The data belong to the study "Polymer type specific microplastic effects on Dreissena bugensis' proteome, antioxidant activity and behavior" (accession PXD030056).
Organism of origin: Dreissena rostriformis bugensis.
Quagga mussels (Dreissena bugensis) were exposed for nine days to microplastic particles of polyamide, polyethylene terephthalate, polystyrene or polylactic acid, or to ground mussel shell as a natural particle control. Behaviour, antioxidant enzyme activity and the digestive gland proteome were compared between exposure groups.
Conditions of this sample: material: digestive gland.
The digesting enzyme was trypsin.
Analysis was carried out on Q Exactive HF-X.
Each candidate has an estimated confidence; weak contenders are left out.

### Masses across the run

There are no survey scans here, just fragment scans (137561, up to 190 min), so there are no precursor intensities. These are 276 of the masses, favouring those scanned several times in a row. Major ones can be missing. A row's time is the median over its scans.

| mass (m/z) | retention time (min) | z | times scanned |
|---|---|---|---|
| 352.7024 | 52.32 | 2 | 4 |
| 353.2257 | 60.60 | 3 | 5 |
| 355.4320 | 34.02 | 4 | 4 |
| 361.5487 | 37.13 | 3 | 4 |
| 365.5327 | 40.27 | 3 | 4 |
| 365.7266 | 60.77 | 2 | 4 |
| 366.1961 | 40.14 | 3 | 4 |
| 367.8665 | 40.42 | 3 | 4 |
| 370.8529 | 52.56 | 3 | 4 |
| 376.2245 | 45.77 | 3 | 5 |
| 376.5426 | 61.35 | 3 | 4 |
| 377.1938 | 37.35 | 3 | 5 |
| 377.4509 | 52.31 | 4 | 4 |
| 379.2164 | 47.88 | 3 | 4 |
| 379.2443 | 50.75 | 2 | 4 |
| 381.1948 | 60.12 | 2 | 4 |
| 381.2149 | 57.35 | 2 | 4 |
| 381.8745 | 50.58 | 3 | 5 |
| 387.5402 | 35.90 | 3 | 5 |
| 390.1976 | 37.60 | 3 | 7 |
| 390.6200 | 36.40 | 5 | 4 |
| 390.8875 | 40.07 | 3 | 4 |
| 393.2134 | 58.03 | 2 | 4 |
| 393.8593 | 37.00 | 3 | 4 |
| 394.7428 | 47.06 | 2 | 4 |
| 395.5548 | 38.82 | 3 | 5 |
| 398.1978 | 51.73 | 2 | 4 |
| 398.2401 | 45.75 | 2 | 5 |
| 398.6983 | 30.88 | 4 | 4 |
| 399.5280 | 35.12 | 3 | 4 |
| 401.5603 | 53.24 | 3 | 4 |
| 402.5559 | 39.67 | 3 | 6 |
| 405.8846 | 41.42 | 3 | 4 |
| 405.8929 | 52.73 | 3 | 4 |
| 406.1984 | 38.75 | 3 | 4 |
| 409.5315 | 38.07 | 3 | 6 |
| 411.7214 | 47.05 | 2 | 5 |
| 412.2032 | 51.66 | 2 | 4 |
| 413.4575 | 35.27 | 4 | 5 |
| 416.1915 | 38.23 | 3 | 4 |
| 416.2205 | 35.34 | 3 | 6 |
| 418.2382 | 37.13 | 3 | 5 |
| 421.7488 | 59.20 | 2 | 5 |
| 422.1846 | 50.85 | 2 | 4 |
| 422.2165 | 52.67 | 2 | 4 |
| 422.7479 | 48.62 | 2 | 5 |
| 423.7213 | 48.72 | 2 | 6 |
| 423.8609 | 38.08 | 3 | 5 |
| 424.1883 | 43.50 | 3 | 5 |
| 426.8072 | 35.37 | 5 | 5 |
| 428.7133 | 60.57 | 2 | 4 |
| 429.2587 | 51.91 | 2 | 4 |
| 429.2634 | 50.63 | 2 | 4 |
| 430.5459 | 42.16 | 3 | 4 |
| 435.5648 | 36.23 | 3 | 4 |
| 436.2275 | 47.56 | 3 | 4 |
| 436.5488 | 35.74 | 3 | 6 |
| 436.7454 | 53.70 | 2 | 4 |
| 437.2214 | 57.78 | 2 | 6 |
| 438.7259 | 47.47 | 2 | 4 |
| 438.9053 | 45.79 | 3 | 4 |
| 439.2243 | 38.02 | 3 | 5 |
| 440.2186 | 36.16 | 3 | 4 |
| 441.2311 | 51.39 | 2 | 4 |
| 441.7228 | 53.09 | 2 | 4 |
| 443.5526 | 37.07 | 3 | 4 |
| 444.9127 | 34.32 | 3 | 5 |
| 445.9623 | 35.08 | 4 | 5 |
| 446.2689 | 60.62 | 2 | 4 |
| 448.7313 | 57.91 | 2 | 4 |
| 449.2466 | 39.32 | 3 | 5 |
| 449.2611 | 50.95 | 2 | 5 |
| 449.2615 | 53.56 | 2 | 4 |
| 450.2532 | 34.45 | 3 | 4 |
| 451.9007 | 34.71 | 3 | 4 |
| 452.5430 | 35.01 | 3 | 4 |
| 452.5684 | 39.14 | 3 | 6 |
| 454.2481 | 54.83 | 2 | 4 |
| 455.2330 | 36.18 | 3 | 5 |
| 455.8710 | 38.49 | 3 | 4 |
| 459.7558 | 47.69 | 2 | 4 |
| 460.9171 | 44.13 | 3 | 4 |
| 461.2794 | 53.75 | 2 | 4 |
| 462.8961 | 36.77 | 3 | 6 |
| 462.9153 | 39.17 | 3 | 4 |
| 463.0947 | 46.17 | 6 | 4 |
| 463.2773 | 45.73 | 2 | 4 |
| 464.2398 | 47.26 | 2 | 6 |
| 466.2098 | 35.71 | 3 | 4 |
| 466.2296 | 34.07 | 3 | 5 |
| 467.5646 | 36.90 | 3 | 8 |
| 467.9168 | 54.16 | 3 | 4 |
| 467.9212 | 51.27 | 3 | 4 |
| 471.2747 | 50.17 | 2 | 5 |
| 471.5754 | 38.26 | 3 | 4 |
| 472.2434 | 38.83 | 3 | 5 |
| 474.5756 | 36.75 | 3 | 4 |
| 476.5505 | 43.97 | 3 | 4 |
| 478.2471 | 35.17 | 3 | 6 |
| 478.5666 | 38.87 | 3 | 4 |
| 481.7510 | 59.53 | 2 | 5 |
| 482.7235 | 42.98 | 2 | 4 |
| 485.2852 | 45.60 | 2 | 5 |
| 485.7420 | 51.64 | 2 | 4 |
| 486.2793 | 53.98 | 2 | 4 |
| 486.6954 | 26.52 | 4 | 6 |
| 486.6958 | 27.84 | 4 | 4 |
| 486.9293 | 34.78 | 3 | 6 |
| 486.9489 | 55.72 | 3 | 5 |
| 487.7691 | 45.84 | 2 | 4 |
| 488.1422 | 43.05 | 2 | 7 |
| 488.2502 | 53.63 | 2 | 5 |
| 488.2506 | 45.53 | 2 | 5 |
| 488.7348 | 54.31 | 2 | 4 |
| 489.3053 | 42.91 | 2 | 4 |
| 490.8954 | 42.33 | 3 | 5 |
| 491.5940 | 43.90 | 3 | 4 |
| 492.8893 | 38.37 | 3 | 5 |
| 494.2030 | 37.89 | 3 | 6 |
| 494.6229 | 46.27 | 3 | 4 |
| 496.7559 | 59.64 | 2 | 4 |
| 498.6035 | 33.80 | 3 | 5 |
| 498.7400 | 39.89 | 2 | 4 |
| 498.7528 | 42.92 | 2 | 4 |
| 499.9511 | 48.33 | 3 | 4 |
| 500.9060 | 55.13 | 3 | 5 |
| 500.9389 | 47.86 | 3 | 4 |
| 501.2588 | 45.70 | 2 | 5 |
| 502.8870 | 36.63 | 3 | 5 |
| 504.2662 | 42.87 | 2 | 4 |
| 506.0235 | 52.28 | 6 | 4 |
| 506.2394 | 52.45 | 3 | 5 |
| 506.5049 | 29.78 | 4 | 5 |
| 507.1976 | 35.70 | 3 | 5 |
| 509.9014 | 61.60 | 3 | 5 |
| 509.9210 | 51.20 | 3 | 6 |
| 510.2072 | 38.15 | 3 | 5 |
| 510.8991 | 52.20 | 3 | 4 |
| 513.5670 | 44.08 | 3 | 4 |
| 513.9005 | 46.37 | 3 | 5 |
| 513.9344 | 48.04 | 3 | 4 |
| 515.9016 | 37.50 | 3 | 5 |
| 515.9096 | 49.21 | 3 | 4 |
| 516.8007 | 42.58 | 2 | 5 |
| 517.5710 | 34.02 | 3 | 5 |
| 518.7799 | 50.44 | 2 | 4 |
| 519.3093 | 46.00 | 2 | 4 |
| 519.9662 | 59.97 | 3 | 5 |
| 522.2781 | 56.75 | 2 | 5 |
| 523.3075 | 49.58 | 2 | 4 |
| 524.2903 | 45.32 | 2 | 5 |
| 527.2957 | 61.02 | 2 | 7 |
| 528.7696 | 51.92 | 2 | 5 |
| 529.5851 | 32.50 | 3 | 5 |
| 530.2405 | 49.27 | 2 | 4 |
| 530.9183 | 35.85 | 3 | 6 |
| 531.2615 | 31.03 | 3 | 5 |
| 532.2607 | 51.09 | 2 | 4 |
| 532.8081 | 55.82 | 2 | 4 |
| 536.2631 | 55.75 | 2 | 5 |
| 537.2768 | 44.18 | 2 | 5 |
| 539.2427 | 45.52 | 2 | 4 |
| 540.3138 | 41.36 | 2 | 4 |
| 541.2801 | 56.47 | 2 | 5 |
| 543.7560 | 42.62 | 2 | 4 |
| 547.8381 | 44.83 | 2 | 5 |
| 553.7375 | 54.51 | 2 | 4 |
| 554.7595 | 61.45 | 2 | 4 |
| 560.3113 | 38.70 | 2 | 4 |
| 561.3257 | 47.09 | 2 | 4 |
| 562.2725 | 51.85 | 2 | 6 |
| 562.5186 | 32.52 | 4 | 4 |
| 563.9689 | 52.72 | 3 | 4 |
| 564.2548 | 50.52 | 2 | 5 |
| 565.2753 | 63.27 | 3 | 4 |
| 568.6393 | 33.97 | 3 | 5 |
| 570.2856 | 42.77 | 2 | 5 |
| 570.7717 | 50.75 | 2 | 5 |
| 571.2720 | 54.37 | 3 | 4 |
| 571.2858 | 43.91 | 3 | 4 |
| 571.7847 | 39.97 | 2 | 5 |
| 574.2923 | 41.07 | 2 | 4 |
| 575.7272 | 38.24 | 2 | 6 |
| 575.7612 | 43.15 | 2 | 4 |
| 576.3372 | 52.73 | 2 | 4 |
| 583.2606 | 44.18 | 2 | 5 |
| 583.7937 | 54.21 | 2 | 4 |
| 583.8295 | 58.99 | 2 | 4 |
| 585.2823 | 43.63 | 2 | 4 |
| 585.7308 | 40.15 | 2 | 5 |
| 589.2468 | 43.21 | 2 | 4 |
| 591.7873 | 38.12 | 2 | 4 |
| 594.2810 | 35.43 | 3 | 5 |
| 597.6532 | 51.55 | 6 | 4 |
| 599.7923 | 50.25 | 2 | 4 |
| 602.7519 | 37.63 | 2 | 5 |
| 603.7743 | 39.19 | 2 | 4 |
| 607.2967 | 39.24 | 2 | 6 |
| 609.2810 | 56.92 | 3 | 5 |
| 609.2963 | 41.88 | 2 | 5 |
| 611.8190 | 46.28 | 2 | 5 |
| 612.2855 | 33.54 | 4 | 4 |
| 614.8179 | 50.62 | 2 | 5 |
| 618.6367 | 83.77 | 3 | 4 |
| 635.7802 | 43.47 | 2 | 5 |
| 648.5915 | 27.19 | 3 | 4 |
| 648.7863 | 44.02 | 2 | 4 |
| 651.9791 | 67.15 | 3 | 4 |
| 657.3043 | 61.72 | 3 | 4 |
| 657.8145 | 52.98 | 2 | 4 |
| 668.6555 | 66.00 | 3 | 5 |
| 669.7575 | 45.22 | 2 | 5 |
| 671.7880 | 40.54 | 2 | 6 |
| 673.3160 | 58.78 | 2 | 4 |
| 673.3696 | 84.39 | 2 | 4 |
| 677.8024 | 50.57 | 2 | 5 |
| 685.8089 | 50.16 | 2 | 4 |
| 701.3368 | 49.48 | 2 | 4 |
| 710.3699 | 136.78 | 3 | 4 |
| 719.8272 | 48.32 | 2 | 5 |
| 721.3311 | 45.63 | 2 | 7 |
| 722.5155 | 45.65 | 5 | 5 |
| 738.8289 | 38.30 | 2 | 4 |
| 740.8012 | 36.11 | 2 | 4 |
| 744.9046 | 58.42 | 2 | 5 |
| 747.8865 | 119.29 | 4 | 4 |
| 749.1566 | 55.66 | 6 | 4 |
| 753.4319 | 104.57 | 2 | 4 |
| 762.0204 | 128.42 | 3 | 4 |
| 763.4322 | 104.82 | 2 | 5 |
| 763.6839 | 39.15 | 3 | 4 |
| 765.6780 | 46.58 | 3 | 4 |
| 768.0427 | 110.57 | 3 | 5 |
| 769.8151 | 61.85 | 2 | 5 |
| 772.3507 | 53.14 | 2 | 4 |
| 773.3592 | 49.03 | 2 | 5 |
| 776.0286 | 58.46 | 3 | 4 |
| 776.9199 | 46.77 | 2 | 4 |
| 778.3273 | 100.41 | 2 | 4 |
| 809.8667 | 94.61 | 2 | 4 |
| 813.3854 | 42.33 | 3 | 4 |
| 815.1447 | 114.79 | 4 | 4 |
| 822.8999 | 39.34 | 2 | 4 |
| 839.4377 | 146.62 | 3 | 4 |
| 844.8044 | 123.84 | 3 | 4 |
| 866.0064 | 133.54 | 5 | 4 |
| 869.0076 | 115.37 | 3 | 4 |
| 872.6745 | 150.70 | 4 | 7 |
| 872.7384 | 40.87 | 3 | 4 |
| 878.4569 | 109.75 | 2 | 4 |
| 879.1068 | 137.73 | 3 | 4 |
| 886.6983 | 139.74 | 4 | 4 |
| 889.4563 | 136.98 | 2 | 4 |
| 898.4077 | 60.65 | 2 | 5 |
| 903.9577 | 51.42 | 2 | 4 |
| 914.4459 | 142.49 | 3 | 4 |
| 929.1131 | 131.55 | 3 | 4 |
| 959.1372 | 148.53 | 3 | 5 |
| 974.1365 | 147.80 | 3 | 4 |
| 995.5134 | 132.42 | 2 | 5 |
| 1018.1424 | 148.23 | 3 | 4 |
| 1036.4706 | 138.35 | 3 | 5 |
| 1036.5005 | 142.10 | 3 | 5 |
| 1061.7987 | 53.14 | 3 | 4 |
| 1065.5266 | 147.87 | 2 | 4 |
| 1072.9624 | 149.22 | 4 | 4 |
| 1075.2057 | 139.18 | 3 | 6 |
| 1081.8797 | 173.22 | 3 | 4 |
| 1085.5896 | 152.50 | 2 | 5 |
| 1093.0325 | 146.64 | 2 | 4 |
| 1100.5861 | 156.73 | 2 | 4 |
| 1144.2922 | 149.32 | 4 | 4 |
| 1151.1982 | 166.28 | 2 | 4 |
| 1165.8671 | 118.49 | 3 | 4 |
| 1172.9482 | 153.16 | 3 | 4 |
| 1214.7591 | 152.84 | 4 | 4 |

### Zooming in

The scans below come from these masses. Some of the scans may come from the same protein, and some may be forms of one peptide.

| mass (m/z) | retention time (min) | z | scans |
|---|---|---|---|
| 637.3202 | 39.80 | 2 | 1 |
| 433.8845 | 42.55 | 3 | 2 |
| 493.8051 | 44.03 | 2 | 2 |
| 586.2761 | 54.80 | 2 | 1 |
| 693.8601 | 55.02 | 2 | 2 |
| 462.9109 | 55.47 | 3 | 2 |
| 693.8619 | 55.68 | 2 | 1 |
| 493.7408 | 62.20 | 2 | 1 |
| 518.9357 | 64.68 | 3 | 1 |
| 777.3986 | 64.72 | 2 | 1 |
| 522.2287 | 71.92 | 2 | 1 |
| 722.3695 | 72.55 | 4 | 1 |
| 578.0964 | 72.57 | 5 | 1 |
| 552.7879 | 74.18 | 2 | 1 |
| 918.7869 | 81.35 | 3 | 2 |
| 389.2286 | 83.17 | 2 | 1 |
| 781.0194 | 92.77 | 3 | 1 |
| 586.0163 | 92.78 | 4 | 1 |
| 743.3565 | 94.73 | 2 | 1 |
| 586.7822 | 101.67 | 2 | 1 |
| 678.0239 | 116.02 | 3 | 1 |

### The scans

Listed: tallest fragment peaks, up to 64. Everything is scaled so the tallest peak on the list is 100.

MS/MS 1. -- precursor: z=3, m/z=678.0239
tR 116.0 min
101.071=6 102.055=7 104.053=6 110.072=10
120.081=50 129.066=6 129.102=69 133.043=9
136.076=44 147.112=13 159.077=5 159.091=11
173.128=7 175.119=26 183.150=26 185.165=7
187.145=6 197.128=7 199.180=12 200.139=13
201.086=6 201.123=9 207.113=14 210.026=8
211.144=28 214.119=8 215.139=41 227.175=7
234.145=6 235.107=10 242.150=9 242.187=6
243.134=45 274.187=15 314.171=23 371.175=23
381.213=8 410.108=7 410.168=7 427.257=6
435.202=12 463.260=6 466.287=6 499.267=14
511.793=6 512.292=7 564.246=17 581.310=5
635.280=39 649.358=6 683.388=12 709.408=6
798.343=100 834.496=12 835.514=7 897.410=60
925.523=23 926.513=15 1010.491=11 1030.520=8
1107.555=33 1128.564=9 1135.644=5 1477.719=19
What each peak is: {"102.055": "imm. E", "104.053": "imm. M", "133.043": "imm. C(cam)", "136.076": "imm. Y", "175.119": "y_1", "183.150": "PL-CO internal", "201.086": "EA internal", "207.113": "YA-CO internal", "211.144": "PL internal", "215.139": "a_2", "235.107": "YA internal", "242.187": "LK internal", "243.134": "b_2", "314.171": "b_3", "371.175": "PLC[Carbamidomethyl] internal", "427.257": "b_4", "435.202": "y_3", "463.260": "b_8 2+", "499.267": "KPLC[Carbamidomethyl] internal", "511.793": "b_9 2+", "512.292": "b_9 2+ M+1", "564.246": "y_4", "581.310": "PLC[Carbamidomethyl]PL internal", "635.280": "y_5", "798.343": "y_6", "897.410": "y_7", "925.523": "b_8", "1010.491": "y_8", "1107.555": "y_9", "1135.644": "b_10", "1477.719": "y_12"}
Putative peptide: IEALKPLC[Carbamidomethyl]PLVYAEMER
Confidence in the match: 99%

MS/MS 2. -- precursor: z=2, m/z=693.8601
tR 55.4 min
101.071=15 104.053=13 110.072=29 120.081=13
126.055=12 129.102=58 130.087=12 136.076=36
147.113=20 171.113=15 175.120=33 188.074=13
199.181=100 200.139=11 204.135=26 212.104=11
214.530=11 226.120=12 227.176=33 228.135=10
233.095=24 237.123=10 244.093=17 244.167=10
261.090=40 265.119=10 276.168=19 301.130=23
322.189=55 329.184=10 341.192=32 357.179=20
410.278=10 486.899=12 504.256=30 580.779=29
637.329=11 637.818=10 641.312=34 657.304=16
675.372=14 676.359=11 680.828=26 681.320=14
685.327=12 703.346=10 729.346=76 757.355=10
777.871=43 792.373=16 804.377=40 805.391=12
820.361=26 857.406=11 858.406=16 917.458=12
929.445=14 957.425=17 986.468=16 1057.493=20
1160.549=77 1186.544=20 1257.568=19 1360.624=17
What each peak is: {"110.072": "imm. H", "129.102": "y_1-H2O", "130.087": "y_1-NH3", "136.076": "imm. Y", "147.113": "y_1", "199.181": "a_2", "204.135": "y_2", "227.176": "b_2", "228.135": "LGG internal", "244.093": "GGE internal", "341.192": "y_3", "357.179": "LGGE internal", "504.256": "y_4", "580.779": "y_10 2+", "637.329": "y_11 2+", "641.312": "y_5", "804.377": "y_6", "917.458": "y_7", "1160.549": "y_10"}
Putative peptide: LLGGEIYHYHGK
Confidence in the match: 99%

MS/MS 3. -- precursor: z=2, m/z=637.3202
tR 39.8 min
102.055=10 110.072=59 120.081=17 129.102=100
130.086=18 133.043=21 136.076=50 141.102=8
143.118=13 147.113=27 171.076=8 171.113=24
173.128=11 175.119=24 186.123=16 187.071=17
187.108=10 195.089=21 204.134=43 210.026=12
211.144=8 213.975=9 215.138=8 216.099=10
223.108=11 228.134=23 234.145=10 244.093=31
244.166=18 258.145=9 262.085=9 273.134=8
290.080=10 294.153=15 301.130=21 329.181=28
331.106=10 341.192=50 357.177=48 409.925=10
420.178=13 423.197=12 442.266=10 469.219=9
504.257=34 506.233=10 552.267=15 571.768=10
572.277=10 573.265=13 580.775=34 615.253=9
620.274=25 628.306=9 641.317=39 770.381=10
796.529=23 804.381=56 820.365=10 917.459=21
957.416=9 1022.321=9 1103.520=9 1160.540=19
Against scan 2, this peptide measures about 113.08 Da lighter. Recurring here: scan 2's y_2, y_3, y_4, y_5, y_6, y_7, y_10 and y_10 2+.
What each peak is: {"102.055": "imm. E", "110.072": "imm. H", "129.102": "y_1-H2O", "130.086": "y_1-NH3", "136.076": "imm. Y", "143.118": "a_2", "147.113": "y_1", "171.113": "b_2", "186.123": "y_2-H2O", "187.071": "GE internal", "187.108": "y_2-NH3", "195.089": "HG internal", "204.134": "y_2", "228.134": "b_3", "244.093": "GGE internal", "273.134": "YH-CO internal", "301.130": "YH internal", "329.181": "a_4", "341.192": "y_3", "357.177": "b_4", "504.257": "y_4", "552.267": "y_9 2+", "571.768": "y_10-H2O 2+", "580.775": "y_10 2+", "628.306": "p-H2O 2+", "641.317": "y_5", "770.381": "b_7", "804.381": "y_6", "917.459": "y_7", "1103.520": "y_9", "1160.540": "y_10"}
Putative peptide: LGGEIYHYHGK
Confidence in the match: 99%

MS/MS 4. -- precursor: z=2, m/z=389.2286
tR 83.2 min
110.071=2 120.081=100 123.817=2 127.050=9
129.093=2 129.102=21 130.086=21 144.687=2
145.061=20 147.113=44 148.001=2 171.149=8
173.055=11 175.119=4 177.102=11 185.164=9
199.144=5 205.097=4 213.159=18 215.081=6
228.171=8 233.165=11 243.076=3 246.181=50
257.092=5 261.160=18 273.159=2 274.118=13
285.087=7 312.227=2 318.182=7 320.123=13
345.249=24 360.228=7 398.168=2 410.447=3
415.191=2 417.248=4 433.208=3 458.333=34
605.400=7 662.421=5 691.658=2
What each peak is: {"120.081": "imm. F", "129.102": "y_1-H2O", "130.086": "y_1-NH3", "145.061": "a_2", "147.113": "y_1", "171.149": "VV-CO internal", "173.055": "b_2", "177.102": "GF-CO internal", "185.164": "LV-CO internal", "199.144": "VV internal", "205.097": "GF internal", "213.159": "LV internal", "228.171": "y_2-H2O", "233.165": "FL-CO internal", "246.181": "y_2", "261.160": "FL internal", "312.227": "LVV internal", "318.182": "GFL internal", "320.123": "b_3", "345.249": "y_3", "360.228": "FLV internal", "417.248": "GFLV internal", "433.208": "b_4", "458.333": "y_4", "605.400": "y_5", "662.421": "y_6"}
Putative peptide: DGFLVVK
Confidence in the match: 99%

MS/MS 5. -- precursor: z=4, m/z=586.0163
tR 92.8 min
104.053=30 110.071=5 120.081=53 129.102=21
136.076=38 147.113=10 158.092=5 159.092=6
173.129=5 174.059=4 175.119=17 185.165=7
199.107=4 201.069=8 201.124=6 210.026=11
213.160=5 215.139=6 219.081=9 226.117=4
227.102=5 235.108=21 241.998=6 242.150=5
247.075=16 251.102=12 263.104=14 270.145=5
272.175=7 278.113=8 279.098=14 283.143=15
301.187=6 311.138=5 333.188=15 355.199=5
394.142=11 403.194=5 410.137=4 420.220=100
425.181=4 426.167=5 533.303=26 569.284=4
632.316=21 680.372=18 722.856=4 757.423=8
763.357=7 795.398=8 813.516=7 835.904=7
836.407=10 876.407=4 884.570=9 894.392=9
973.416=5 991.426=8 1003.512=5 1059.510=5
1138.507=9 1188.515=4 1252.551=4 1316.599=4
What each peak is: {"104.053": "imm. M", "120.081": "imm. F", "136.076": "imm. Y", "158.092": "y_1-NH3", "173.129": "IS-CO internal", "175.119": "y_1", "199.107": "PE-CO internal", "201.124": "IS internal", "219.081": "a_2", "227.102": "PE internal", "235.108": "DF-CO internal", "247.075": "b_2", "251.102": "DY-CO internal", "263.104": "DF internal", "278.113": "YN internal", "279.098": "DY internal", "283.143": "FY-CO internal", "311.138": "FY internal", "333.188": "y_3", "355.199": "PEK internal", "394.142": "b_3", "403.194": "y_4-NH3", "420.220": "y_4", "425.181": "FYN internal", "426.167": "DFY internal", "533.303": "y_5", "680.372": "y_6", "722.856": "y_12 2+", "795.398": "y_7", "835.904": "y_14 2+", "836.407": "y_14 2+ M+1", "1188.515": "y_10", "1316.599": "y_11"}
Putative peptide: MDFYNPEKKDDYDFISGTR
Confidence in the match: 99%

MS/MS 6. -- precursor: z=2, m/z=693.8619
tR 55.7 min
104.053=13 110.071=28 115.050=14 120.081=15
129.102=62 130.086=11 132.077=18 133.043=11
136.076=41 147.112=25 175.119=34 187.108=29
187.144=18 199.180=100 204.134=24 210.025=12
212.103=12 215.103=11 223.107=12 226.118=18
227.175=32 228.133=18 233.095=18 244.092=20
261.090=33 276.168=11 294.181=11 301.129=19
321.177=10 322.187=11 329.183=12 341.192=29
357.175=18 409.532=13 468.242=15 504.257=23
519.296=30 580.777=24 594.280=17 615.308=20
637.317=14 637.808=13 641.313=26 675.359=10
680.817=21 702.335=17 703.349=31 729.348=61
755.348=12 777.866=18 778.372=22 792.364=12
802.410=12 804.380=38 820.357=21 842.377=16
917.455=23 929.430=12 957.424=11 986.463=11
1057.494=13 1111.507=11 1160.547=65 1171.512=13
The same precursor as scan 2 and at about the same time. The peaks in common include scan 2's y_3, y_4, y_5, y_6, y_7, y_10, y_10 2+ and y_11 2+.
What each peak is: {"110.071": "imm. H", "129.102": "y_1-H2O", "130.086": "y_1-NH3", "136.076": "imm. Y", "147.112": "y_1", "187.108": "y_2-NH3", "199.180": "a_2", "204.134": "y_2", "227.175": "b_2", "228.133": "LGG internal", "244.092": "GGE internal", "341.192": "y_3", "357.175": "LGGE internal", "504.257": "y_4", "580.777": "y_10 2+", "637.317": "y_11 2+", "641.313": "y_5", "804.380": "y_6", "917.455": "y_7", "1160.547": "y_10"}
Putative peptide: LLGGEIYHYHGK
Confidence in the match: 99%

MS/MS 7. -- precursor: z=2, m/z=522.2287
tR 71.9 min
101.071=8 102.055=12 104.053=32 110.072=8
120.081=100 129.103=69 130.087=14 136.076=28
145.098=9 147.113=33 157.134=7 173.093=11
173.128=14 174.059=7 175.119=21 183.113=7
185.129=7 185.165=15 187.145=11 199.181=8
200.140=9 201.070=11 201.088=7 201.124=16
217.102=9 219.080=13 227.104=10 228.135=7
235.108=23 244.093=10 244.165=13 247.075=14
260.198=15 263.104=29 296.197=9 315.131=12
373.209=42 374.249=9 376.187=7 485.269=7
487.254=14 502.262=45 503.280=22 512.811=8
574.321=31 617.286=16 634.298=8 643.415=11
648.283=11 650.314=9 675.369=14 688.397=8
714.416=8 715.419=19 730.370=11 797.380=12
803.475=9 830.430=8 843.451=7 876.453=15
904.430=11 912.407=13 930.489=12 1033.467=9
What each peak is: {"102.055": "imm. E", "104.053": "imm. M", "120.081": "imm. F", "129.103": "y_1-H2O", "130.087": "y_1-NH3", "136.076": "imm. Y", "147.113": "y_1", "219.080": "a_2", "247.075": "b_2", "373.209": "y_3", "487.254": "y_4", "650.314": "y_5", "797.380": "y_6", "912.407": "y_7"}
Putative peptide: MDFYNPEK
Confidence in the match: 99%

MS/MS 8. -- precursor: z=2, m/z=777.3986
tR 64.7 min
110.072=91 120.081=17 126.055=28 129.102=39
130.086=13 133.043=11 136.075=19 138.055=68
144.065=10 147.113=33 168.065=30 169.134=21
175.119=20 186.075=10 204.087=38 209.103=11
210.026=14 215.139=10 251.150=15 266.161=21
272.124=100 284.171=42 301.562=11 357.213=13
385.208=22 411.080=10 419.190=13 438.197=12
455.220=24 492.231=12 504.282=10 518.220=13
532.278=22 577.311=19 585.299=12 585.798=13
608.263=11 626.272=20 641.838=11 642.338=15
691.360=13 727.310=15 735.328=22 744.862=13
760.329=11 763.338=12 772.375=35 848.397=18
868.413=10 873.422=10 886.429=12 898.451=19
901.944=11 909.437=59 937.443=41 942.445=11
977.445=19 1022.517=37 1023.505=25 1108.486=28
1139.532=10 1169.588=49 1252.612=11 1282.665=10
What each peak is: {"110.072": "imm. H", "120.081": "imm. F", "129.102": "y_1-H2O", "130.086": "y_1-NH3", "133.043": "imm. C(cam)", "147.113": "y_1", "215.139": "TL internal", "251.150": "LH internal", "266.161": "y_2-H2O", "272.124": "b_3", "284.171": "y_2", "357.213": "a_4", "385.208": "b_4", "455.220": "y_7 2+", "504.282": "a_5", "532.278": "b_5", "585.299": "y_9 2+", "585.798": "y_9 2+ M+1", "641.838": "y_10 2+", "642.338": "y_10 2+ M+1", "772.375": "y_6", "909.437": "y_7", "942.445": "b_8", "1022.517": "y_8", "1139.532": "b_10-H2O", "1169.588": "y_9", "1252.612": "b_11-H2O", "1282.665": "y_10"}
Putative peptide: GDVIFLHC[Carbamidomethyl]NTLHK
Confidence in the match: 99%

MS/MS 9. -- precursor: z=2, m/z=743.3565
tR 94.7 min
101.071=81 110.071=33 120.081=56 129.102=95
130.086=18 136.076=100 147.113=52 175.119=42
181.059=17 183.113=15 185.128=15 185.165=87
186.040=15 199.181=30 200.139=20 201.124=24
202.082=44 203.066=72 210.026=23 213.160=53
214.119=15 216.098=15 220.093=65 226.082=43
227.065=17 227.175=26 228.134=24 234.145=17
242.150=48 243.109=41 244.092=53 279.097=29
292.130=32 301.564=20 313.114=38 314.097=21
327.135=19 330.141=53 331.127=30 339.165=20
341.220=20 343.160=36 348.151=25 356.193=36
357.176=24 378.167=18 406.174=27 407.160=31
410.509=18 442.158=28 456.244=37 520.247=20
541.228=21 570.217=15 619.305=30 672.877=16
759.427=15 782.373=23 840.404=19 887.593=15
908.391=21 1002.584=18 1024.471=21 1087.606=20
What each peak is: {"101.071": "imm. Q", "136.076": "imm. Y", "185.165": "a_2", "202.082": "y_2-H2O", "203.066": "y_2-NH3", "213.160": "b_2", "220.093": "y_2", "330.141": "y_3-H2O", "331.127": "y_3-NH3", "341.220": "b_3", "348.151": "y_3", "356.193": "QNL internal", "357.176": "LQD internal", "406.174": "YQN internal", "442.158": "DYY internal", "456.244": "b_4", "570.217": "QDYY internal", "619.305": "b_5", "782.373": "b_6", "1024.471": "b_8"}
Putative peptide: VLQDYYQNLQNS picked at isotope +1
Confidence in the match: 99%

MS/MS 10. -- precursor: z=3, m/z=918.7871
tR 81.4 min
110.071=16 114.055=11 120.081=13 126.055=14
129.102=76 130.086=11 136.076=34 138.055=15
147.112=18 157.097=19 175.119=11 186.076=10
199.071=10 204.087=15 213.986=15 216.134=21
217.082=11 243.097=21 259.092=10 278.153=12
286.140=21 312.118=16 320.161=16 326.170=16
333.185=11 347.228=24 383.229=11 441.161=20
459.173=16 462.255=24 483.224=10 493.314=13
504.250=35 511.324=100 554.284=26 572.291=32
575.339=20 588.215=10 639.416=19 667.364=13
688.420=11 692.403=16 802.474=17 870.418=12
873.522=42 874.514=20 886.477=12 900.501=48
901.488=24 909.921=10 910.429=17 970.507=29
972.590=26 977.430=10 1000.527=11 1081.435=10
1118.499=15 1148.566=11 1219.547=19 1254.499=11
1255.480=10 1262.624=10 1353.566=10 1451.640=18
What each peak is: {"110.071": "imm. H", "114.055": "b_1", "129.102": "y_1-H2O", "130.086": "y_1-NH3", "136.076": "imm. Y", "147.112": "y_1", "243.097": "b_2", "312.118": "b_3-H2O", "441.161": "b_4-H2O", "459.173": "b_4", "511.324": "y_5", "588.215": "b_5", "639.416": "y_6", "802.474": "y_7", "873.522": "y_8", "970.507": "y_17 2+", "1081.435": "b_9"}
Putative peptide: [Acetyl]-AESEEQVHEVEDESKIAYKPPAVK
Confidence in the match: 90%

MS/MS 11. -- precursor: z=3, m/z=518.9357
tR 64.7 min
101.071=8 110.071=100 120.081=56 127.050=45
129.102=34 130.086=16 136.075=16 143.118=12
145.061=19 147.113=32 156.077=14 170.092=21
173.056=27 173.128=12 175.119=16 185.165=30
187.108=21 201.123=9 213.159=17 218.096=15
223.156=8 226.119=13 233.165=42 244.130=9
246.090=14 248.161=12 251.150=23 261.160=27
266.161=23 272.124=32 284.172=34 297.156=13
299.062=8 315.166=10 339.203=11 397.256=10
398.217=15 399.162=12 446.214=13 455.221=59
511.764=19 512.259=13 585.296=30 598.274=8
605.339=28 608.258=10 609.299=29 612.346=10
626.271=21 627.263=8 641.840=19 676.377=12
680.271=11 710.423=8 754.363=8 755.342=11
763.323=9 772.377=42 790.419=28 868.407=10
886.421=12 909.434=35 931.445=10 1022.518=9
What each peak is: {"110.071": "imm. H", "120.081": "imm. F", "129.102": "y_1-H2O", "130.086": "y_1-NH3", "145.061": "a_2", "147.113": "y_1", "173.056": "b_2", "185.165": "VI-CO internal", "213.159": "VI internal", "223.156": "LH-CO internal", "233.165": "IF-CO internal", "244.130": "a_3", "251.150": "LH internal", "261.160": "IF internal", "266.161": "y_2-H2O", "272.124": "b_3", "284.172": "y_2", "397.256": "y_3", "398.217": "FLH internal", "446.214": "y_7-H2O 2+", "455.221": "y_7 2+", "511.764": "y_8 2+", "585.296": "y_9 2+", "612.346": "y_5", "641.840": "y_10 2+", "754.363": "y_6-H2O", "772.377": "y_6", "909.434": "y_7", "1022.518": "y_8"}
Putative peptide: GDVIFLHC[Carbamidomethyl]NTLHK picked at isotope +1
Confidence in the match: 99%

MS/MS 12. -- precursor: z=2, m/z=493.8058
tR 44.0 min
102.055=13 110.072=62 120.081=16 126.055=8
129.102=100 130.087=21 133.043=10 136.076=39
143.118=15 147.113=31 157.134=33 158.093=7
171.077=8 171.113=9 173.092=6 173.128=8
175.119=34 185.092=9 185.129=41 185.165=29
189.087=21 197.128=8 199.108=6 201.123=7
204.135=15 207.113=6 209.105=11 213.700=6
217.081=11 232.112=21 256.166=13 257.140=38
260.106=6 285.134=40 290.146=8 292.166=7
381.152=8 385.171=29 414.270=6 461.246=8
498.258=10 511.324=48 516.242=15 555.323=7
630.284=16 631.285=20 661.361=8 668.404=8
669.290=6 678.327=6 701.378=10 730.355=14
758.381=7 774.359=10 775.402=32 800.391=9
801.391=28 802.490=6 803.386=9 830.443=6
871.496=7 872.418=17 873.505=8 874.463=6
Compared with scan 10, this peptide measures about 1767.74 Da lighter. Recurring here: scan 10's y_1, y_5 and y_7.
What each peak is: {"129.102": "y_1-H2O", "130.087": "y_1-NH3", "136.076": "imm. Y", "147.113": "y_1", "157.134": "a_2", "185.129": "b_2", "256.166": "y_5 2+", "414.270": "y_4", "511.324": "y_5", "555.323": "b_5-H2O", "802.490": "y_7"}
Putative peptide: IAYKPPAVK
Confidence in the match: 99%

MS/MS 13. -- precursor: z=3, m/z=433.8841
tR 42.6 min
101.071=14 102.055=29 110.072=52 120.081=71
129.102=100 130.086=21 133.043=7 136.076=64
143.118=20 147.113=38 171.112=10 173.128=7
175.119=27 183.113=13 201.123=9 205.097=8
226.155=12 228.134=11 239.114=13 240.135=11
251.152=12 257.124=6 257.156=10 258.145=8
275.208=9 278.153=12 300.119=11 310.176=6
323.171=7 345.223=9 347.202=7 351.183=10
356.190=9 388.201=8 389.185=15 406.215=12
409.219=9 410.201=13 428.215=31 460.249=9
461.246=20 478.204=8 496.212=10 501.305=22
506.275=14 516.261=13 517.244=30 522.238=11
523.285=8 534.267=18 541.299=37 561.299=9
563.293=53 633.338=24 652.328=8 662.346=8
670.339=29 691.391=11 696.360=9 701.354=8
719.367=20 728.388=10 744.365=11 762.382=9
What each peak is: {"102.055": "imm. E", "120.081": "imm. F", "129.102": "y_1-H2O", "130.086": "y_1-NH3", "136.076": "imm. Y", "147.113": "y_1", "251.152": "y_4 2+", "275.208": "y_2", "501.305": "y_4", "522.238": "b_4"}
Putative peptide: KMDFYNPEKK
Confidence in the match: 90%
Another precursor seems to contribute: HTGAELKGPFSR, 3+, precursor 433.90. Ions: y_1 175.119, b_2 239.114, y_3 409.219, b_5 496.212, y_4 506.275, y_5 563.293, y_6 691.391

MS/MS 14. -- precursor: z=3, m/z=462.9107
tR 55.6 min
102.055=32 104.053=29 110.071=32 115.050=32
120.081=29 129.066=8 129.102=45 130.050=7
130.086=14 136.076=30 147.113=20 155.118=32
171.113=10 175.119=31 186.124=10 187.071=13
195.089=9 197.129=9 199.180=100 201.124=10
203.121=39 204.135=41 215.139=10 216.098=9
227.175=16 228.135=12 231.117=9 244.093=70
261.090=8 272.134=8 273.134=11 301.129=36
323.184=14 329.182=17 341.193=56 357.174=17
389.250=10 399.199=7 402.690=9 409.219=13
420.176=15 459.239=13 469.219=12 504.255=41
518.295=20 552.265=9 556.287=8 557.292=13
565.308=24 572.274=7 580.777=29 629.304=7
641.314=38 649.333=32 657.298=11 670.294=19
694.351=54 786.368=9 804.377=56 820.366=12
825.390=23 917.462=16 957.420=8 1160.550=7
Same neutral mass as scan 6, at another charge and at about the same time. Shared peaks include that scan's y_2, y_3, y_4, y_5, y_6, y_7, y_10 and y_10 2+.
What each peak is: {"102.055": "imm. E", "110.071": "imm. H", "129.102": "y_1-H2O", "130.086": "y_1-NH3", "136.076": "imm. Y", "147.113": "y_1", "186.124": "y_2-H2O", "199.180": "a_2", "204.135": "y_2", "227.175": "b_2", "228.135": "LGG internal", "244.093": "GGE internal", "323.184": "y_3-H2O", "341.193": "y_3", "357.174": "LGGE internal", "402.690": "y_6 2+", "459.239": "y_7 2+", "504.255": "y_4", "552.265": "y_9 2+", "580.777": "y_10 2+", "641.314": "y_5", "804.377": "y_6", "917.462": "y_7", "1160.550": "y_10"}
Putative peptide: LLGGEIYHYHGK
Confidence in the match: 99%

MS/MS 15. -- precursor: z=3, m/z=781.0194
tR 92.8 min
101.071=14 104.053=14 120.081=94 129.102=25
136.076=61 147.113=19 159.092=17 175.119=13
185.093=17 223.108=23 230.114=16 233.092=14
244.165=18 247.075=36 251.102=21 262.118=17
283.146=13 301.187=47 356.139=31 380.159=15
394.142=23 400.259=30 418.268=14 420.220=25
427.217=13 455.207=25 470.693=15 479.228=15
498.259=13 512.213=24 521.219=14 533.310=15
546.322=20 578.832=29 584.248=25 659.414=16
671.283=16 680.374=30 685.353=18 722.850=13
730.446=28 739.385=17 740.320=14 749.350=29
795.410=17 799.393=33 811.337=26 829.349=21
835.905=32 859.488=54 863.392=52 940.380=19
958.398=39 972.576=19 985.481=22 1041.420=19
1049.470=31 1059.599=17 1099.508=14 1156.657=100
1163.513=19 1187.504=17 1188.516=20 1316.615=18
The same neutral mass as scan 5, in a different charge state and at about the same time. Recurring here: scan 5's y_1, y_4, y_5, y_6, y_10, y_11, y_12 2+ and y_14 2+.
What each peak is: {"104.053": "imm. M", "120.081": "imm. F", "136.076": "imm. Y", "175.119": "y_1", "247.075": "b_2", "394.142": "b_3", "420.220": "y_4", "533.310": "y_5", "680.374": "y_6", "722.850": "y_12 2+", "835.905": "y_14 2+", "1188.516": "y_10", "1316.615": "y_11"}
Putative peptide: MDFYNPEKKDDYDFISGTR
Confidence in the match: 99%

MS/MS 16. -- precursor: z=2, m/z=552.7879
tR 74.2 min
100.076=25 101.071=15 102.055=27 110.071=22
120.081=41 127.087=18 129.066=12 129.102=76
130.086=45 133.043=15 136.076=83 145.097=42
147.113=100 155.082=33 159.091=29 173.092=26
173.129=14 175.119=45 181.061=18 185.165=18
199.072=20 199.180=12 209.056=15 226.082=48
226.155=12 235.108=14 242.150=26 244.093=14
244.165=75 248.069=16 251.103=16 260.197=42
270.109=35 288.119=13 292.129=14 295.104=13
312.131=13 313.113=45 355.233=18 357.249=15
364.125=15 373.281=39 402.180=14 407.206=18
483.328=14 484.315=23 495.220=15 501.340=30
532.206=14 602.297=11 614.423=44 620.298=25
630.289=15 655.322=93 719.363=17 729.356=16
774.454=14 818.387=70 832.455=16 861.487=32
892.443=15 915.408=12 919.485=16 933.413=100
What each peak is: {"101.071": "imm. Q", "102.055": "a_1", "129.102": "y_1-H2O", "130.086": "y_1-NH3", "133.043": "imm. C(cam)", "147.113": "y_1", "226.082": "b_2-H2O", "244.093": "b_2", "260.197": "y_2", "313.113": "b_3-H2O", "355.233": "LQL internal", "373.281": "y_3", "402.180": "C[Carbamidomethyl]LQ internal", "483.328": "y_4-H2O", "484.315": "y_4-NH3", "501.340": "y_4", "614.423": "y_5", "774.454": "y_6", "861.487": "y_7"}
Putative peptide: ENSC[Carbamidomethyl]LQLLK
Confidence in the match: 99%

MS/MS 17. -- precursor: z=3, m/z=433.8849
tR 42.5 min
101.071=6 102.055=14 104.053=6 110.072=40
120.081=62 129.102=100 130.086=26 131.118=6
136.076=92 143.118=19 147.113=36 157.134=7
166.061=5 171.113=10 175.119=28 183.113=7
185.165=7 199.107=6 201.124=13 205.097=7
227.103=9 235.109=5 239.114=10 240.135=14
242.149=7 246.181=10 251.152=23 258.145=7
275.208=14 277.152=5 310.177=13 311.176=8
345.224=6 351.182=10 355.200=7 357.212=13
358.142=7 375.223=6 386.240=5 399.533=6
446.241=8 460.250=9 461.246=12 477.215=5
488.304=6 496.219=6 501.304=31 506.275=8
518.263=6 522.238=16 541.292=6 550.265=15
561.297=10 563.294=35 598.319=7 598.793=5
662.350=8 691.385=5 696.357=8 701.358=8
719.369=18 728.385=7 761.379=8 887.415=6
The same precursor as scan 13 and at about the same time. Shared peaks include scan 13's b_4, y_1, y_2, y_4 and y_4 2+.
What each peak is: {"102.055": "imm. E", "104.053": "imm. M", "120.081": "imm. F", "129.102": "y_1-H2O", "130.086": "y_1-NH3", "136.076": "imm. Y", "147.113": "y_1", "242.149": "y_4-H2O 2+", "251.152": "y_4 2+", "275.208": "y_2", "355.200": "PEK internal", "358.142": "b_3-NH3", "386.240": "y_3-H2O", "501.304": "y_4", "522.238": "b_4", "598.319": "y_5-NH3", "761.379": "y_6-NH3"}
Putative peptide: KMDFYNPEKK
Confidence in the match: 90%

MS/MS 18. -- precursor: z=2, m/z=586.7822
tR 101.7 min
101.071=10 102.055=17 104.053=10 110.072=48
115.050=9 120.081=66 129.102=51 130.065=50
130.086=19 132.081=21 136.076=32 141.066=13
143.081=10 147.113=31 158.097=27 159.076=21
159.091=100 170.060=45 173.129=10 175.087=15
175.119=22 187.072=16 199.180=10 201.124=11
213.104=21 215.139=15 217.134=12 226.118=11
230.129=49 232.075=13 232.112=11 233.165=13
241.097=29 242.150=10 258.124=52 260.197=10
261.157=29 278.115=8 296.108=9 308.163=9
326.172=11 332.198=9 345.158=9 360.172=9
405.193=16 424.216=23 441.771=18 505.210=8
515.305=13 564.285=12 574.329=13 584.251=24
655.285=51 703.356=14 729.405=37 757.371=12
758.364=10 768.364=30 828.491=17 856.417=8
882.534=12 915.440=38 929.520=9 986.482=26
What each peak is: {"120.081": "imm. F", "129.102": "y_1-H2O", "130.086": "y_1-NH3", "136.076": "imm. Y", "147.113": "y_1", "159.091": "imm. W", "230.129": "a_2", "232.075": "AC[Carbamidomethyl] internal", "258.124": "b_2", "261.157": "y_2", "278.115": "YN internal", "332.198": "AFI internal", "345.158": "IAC[Carbamidomethyl] internal", "405.193": "b_3", "424.216": "y_3", "584.251": "y_4", "655.285": "y_5", "768.364": "y_6", "915.440": "y_7", "986.482": "y_8"}
Putative peptide: WAFIAC[Carbamidomethyl]YNK
Confidence in the match: 99%

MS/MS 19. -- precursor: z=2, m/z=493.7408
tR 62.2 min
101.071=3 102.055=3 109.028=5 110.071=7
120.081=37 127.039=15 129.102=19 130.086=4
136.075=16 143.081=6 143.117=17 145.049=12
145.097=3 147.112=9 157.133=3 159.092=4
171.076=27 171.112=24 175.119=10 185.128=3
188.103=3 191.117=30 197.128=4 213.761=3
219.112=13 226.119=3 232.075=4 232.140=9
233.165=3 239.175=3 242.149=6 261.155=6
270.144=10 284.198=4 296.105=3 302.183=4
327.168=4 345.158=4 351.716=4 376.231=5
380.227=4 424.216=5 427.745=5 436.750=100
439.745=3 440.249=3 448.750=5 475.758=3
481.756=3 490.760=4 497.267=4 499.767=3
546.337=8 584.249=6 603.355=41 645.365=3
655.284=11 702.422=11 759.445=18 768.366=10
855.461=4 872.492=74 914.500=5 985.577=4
Relative to scan 18, this peptide measures about 186.08 Da lighter. Shared peaks include that scan's y_1, y_2, y_3, y_4, y_5 and y_6. Shifted by that mass: that scan's b_3 to 219.112 (b_2 here).
What each peak is: {"120.081": "imm. F", "129.102": "y_1-H2O", "130.086": "y_1-NH3", "136.075": "imm. Y", "147.112": "y_1", "191.117": "a_2", "219.112": "b_2", "261.155": "y_2", "345.158": "IAC[Carbamidomethyl] internal", "424.216": "y_3", "584.249": "y_4", "655.284": "y_5", "768.366": "y_6"}
Putative peptide: AFIAC[Carbamidomethyl]YNK
Confidence in the match: 95%

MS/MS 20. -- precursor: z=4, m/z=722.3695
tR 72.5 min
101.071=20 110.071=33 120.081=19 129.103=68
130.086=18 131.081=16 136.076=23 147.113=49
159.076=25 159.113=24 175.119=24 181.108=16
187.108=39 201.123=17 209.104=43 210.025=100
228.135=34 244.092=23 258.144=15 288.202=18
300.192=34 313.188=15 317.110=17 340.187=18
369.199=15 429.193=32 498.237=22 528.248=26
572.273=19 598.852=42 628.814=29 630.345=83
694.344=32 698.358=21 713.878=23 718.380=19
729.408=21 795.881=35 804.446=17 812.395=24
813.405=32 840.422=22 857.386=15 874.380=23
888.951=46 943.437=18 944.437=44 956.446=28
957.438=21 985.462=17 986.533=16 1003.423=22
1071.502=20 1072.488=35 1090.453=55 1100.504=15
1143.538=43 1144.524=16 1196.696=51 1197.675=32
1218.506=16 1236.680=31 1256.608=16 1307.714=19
What each peak is: -
Putative peptide: no confident match

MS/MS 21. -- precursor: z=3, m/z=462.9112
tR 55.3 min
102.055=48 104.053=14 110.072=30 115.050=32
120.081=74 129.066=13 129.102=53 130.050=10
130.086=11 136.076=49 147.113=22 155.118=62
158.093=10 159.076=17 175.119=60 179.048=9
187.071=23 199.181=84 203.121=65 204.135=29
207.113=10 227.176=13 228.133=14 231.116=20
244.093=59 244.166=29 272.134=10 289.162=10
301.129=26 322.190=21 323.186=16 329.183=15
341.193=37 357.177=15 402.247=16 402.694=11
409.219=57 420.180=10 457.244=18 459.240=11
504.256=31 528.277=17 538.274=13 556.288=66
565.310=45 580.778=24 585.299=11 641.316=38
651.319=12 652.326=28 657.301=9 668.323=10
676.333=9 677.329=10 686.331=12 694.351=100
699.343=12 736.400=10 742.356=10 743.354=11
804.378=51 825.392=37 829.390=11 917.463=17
Same precursor as scan 14 and at about the same time. Shared peaks include scan 14's y_3, y_4, y_5, y_6, y_6 2+, y_7, y_7 2+ and y_10 2+.
What each peak is: {"102.055": "imm. E", "110.072": "imm. H", "129.102": "y_1-H2O", "130.086": "y_1-NH3", "136.076": "imm. Y", "147.113": "y_1", "199.181": "a_2", "204.135": "y_2", "227.176": "b_2", "228.133": "LGG internal", "244.093": "GGE internal", "323.186": "y_3-H2O", "341.193": "y_3", "357.177": "LGGE internal", "402.694": "y_6 2+", "459.240": "y_7 2+", "504.256": "y_4", "580.778": "y_10 2+", "641.316": "y_5", "804.378": "y_6", "917.463": "y_7"}
Putative peptide: LLGGEIYHYHGK
Confidence in the match: 99%
Another precursor seems to contribute: KAEAGAGGGEFSFR, 3+, precursor 461.89. Ions: y_1 175.119, y_2 322.190, b_3 329.183, y_3 409.219, b_5 457.244, b_6 528.277, y_4 556.288, b_7 585.299, b_9 699.343, y_6 742.356

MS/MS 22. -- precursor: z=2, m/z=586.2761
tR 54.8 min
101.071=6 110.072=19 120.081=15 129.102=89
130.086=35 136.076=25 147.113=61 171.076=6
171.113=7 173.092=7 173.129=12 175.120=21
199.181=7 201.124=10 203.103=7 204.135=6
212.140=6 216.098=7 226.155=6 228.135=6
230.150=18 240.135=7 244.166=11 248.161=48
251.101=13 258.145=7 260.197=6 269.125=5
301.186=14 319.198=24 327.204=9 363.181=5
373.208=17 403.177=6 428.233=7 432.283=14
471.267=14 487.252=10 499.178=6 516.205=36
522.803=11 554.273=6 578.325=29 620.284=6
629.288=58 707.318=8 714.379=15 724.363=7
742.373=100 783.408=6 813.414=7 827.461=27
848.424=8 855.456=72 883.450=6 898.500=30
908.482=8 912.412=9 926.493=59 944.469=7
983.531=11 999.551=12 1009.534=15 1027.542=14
Relative to scan 7, the neutral mass is about 128.09 Da heavier. The peaks in common include that scan's y_1, y_3, y_4 and y_7.
What each peak is: {"120.081": "imm. F", "129.102": "y_1-H2O", "130.086": "y_1-NH3", "136.076": "imm. Y", "147.113": "y_1", "258.145": "y_2-H2O", "373.208": "y_3", "487.252": "y_4", "912.412": "y_7"}
Putative peptide: KMDFYNPEK
Confidence in the match: 99%

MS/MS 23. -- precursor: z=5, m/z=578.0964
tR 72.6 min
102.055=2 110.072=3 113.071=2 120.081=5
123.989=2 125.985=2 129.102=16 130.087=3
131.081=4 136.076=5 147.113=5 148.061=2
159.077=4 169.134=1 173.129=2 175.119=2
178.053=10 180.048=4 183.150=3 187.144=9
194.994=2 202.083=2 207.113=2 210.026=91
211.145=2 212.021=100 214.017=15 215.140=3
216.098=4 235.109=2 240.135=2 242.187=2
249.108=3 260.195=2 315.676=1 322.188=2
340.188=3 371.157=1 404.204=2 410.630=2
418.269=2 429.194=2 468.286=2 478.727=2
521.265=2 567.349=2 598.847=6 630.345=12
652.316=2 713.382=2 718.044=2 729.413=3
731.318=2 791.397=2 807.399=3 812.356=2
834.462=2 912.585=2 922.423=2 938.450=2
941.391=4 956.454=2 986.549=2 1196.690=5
What each peak is: -
Putative peptide: no reliable match

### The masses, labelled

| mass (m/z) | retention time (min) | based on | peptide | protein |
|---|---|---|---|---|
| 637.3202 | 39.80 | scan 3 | LGGEIYHYHGK | Phytanoyl-CoA dioxygenase family protein (A0A9D4K8T4) |
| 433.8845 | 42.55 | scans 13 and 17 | KMDFYNPEKK | Uncharacterized protein (A0A9D4LU75) |
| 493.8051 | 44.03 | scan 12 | IAYKPPAVK | Uncharacterized protein (A0A9D4LSH6) |
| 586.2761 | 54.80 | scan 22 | KMDFYNPEK | Uncharacterized protein (A0A9D4LU75) |
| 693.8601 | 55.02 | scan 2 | LLGGEIYHYHGK | Phytanoyl-CoA dioxygenase family protein (A0A9D4K8T4) |
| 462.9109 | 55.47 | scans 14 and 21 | LLGGEIYHYHGK | Phytanoyl-CoA dioxygenase family protein (A0A9D4K8T4) |
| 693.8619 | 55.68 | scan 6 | LLGGEIYHYHGK | Phytanoyl-CoA dioxygenase family protein (A0A9D4K8T4) |
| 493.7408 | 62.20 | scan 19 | AFIAC[Carbamidomethyl]YNK | Phytanoyl-CoA dioxygenase family protein (A0A9D4K8T4) |
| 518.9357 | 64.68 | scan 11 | GDVIFLHC[Carbamidomethyl]NTLHK picked at isotope +1 | Phytanoyl-CoA dioxygenase family protein (A0A9D4K8T4) |
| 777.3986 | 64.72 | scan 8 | GDVIFLHC[Carbamidomethyl]NTLHK | Phytanoyl-CoA dioxygenase family protein (A0A9D4K8T4) |
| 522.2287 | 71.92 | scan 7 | MDFYNPEK | Uncharacterized protein (A0A9D4LU75) |
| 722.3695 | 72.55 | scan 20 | unassigned | - |
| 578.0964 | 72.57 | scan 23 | unassigned | - |
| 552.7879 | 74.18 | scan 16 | ENSC[Carbamidomethyl]LQLLK | Phytanoyl-CoA dioxygenase family protein (A0A9D4K8T4) |
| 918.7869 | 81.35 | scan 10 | [Acetyl]-AESEEQVHEVEDESKIAYKPPAVK | Uncharacterized protein (A0A9D4LSH6) |
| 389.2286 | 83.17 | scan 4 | DGFLVVK | Phytanoyl-CoA dioxygenase family protein (A0A9D4K8T4) |
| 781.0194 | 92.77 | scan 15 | MDFYNPEKKDDYDFISGTR | Uncharacterized protein (A0A9D4LU75) |
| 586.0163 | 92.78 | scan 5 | MDFYNPEKKDDYDFISGTR | Uncharacterized protein (A0A9D4LU75) |
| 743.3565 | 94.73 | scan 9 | VLQDYYQNLQNS picked at isotope +1 | Uncharacterized protein (A0A9D4LU75) |
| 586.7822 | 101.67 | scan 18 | WAFIAC[Carbamidomethyl]YNK | Phytanoyl-CoA dioxygenase family protein (A0A9D4K8T4) |
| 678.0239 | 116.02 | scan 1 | IEALKPLC[Carbamidomethyl]PLVYAEMER | Phytanoyl-CoA dioxygenase family protein (A0A9D4K8T4) |

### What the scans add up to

- Scans 1, 2, 3, 4, 6, 8, 11, 14, 16, 18, 19 and 21: 8 peptides of Phytanoyl-CoA dioxygenase family protein (DPMN_108274, A0A9D4K8T4, Dreissena polymorpha). These scans cover residues 24-30, 95-106, 149-157, 183-212 and 223-231 of its 290 residues.
- Scans 5, 7, 9, 13, 15, 17 and 22: 5 peptides of Uncharacterized protein (DPMN_027140, A0A9D4LU75, Dreissena polymorpha). These scans cover residues 554-573 and 596-607 of its 607 residues.
- Scans 10 and 12: 2 peptides of Uncharacterized protein (DPMN_025020, A0A9D4LSH6, Dreissena polymorpha). These scans cover residues 2-25 of its 60 residues.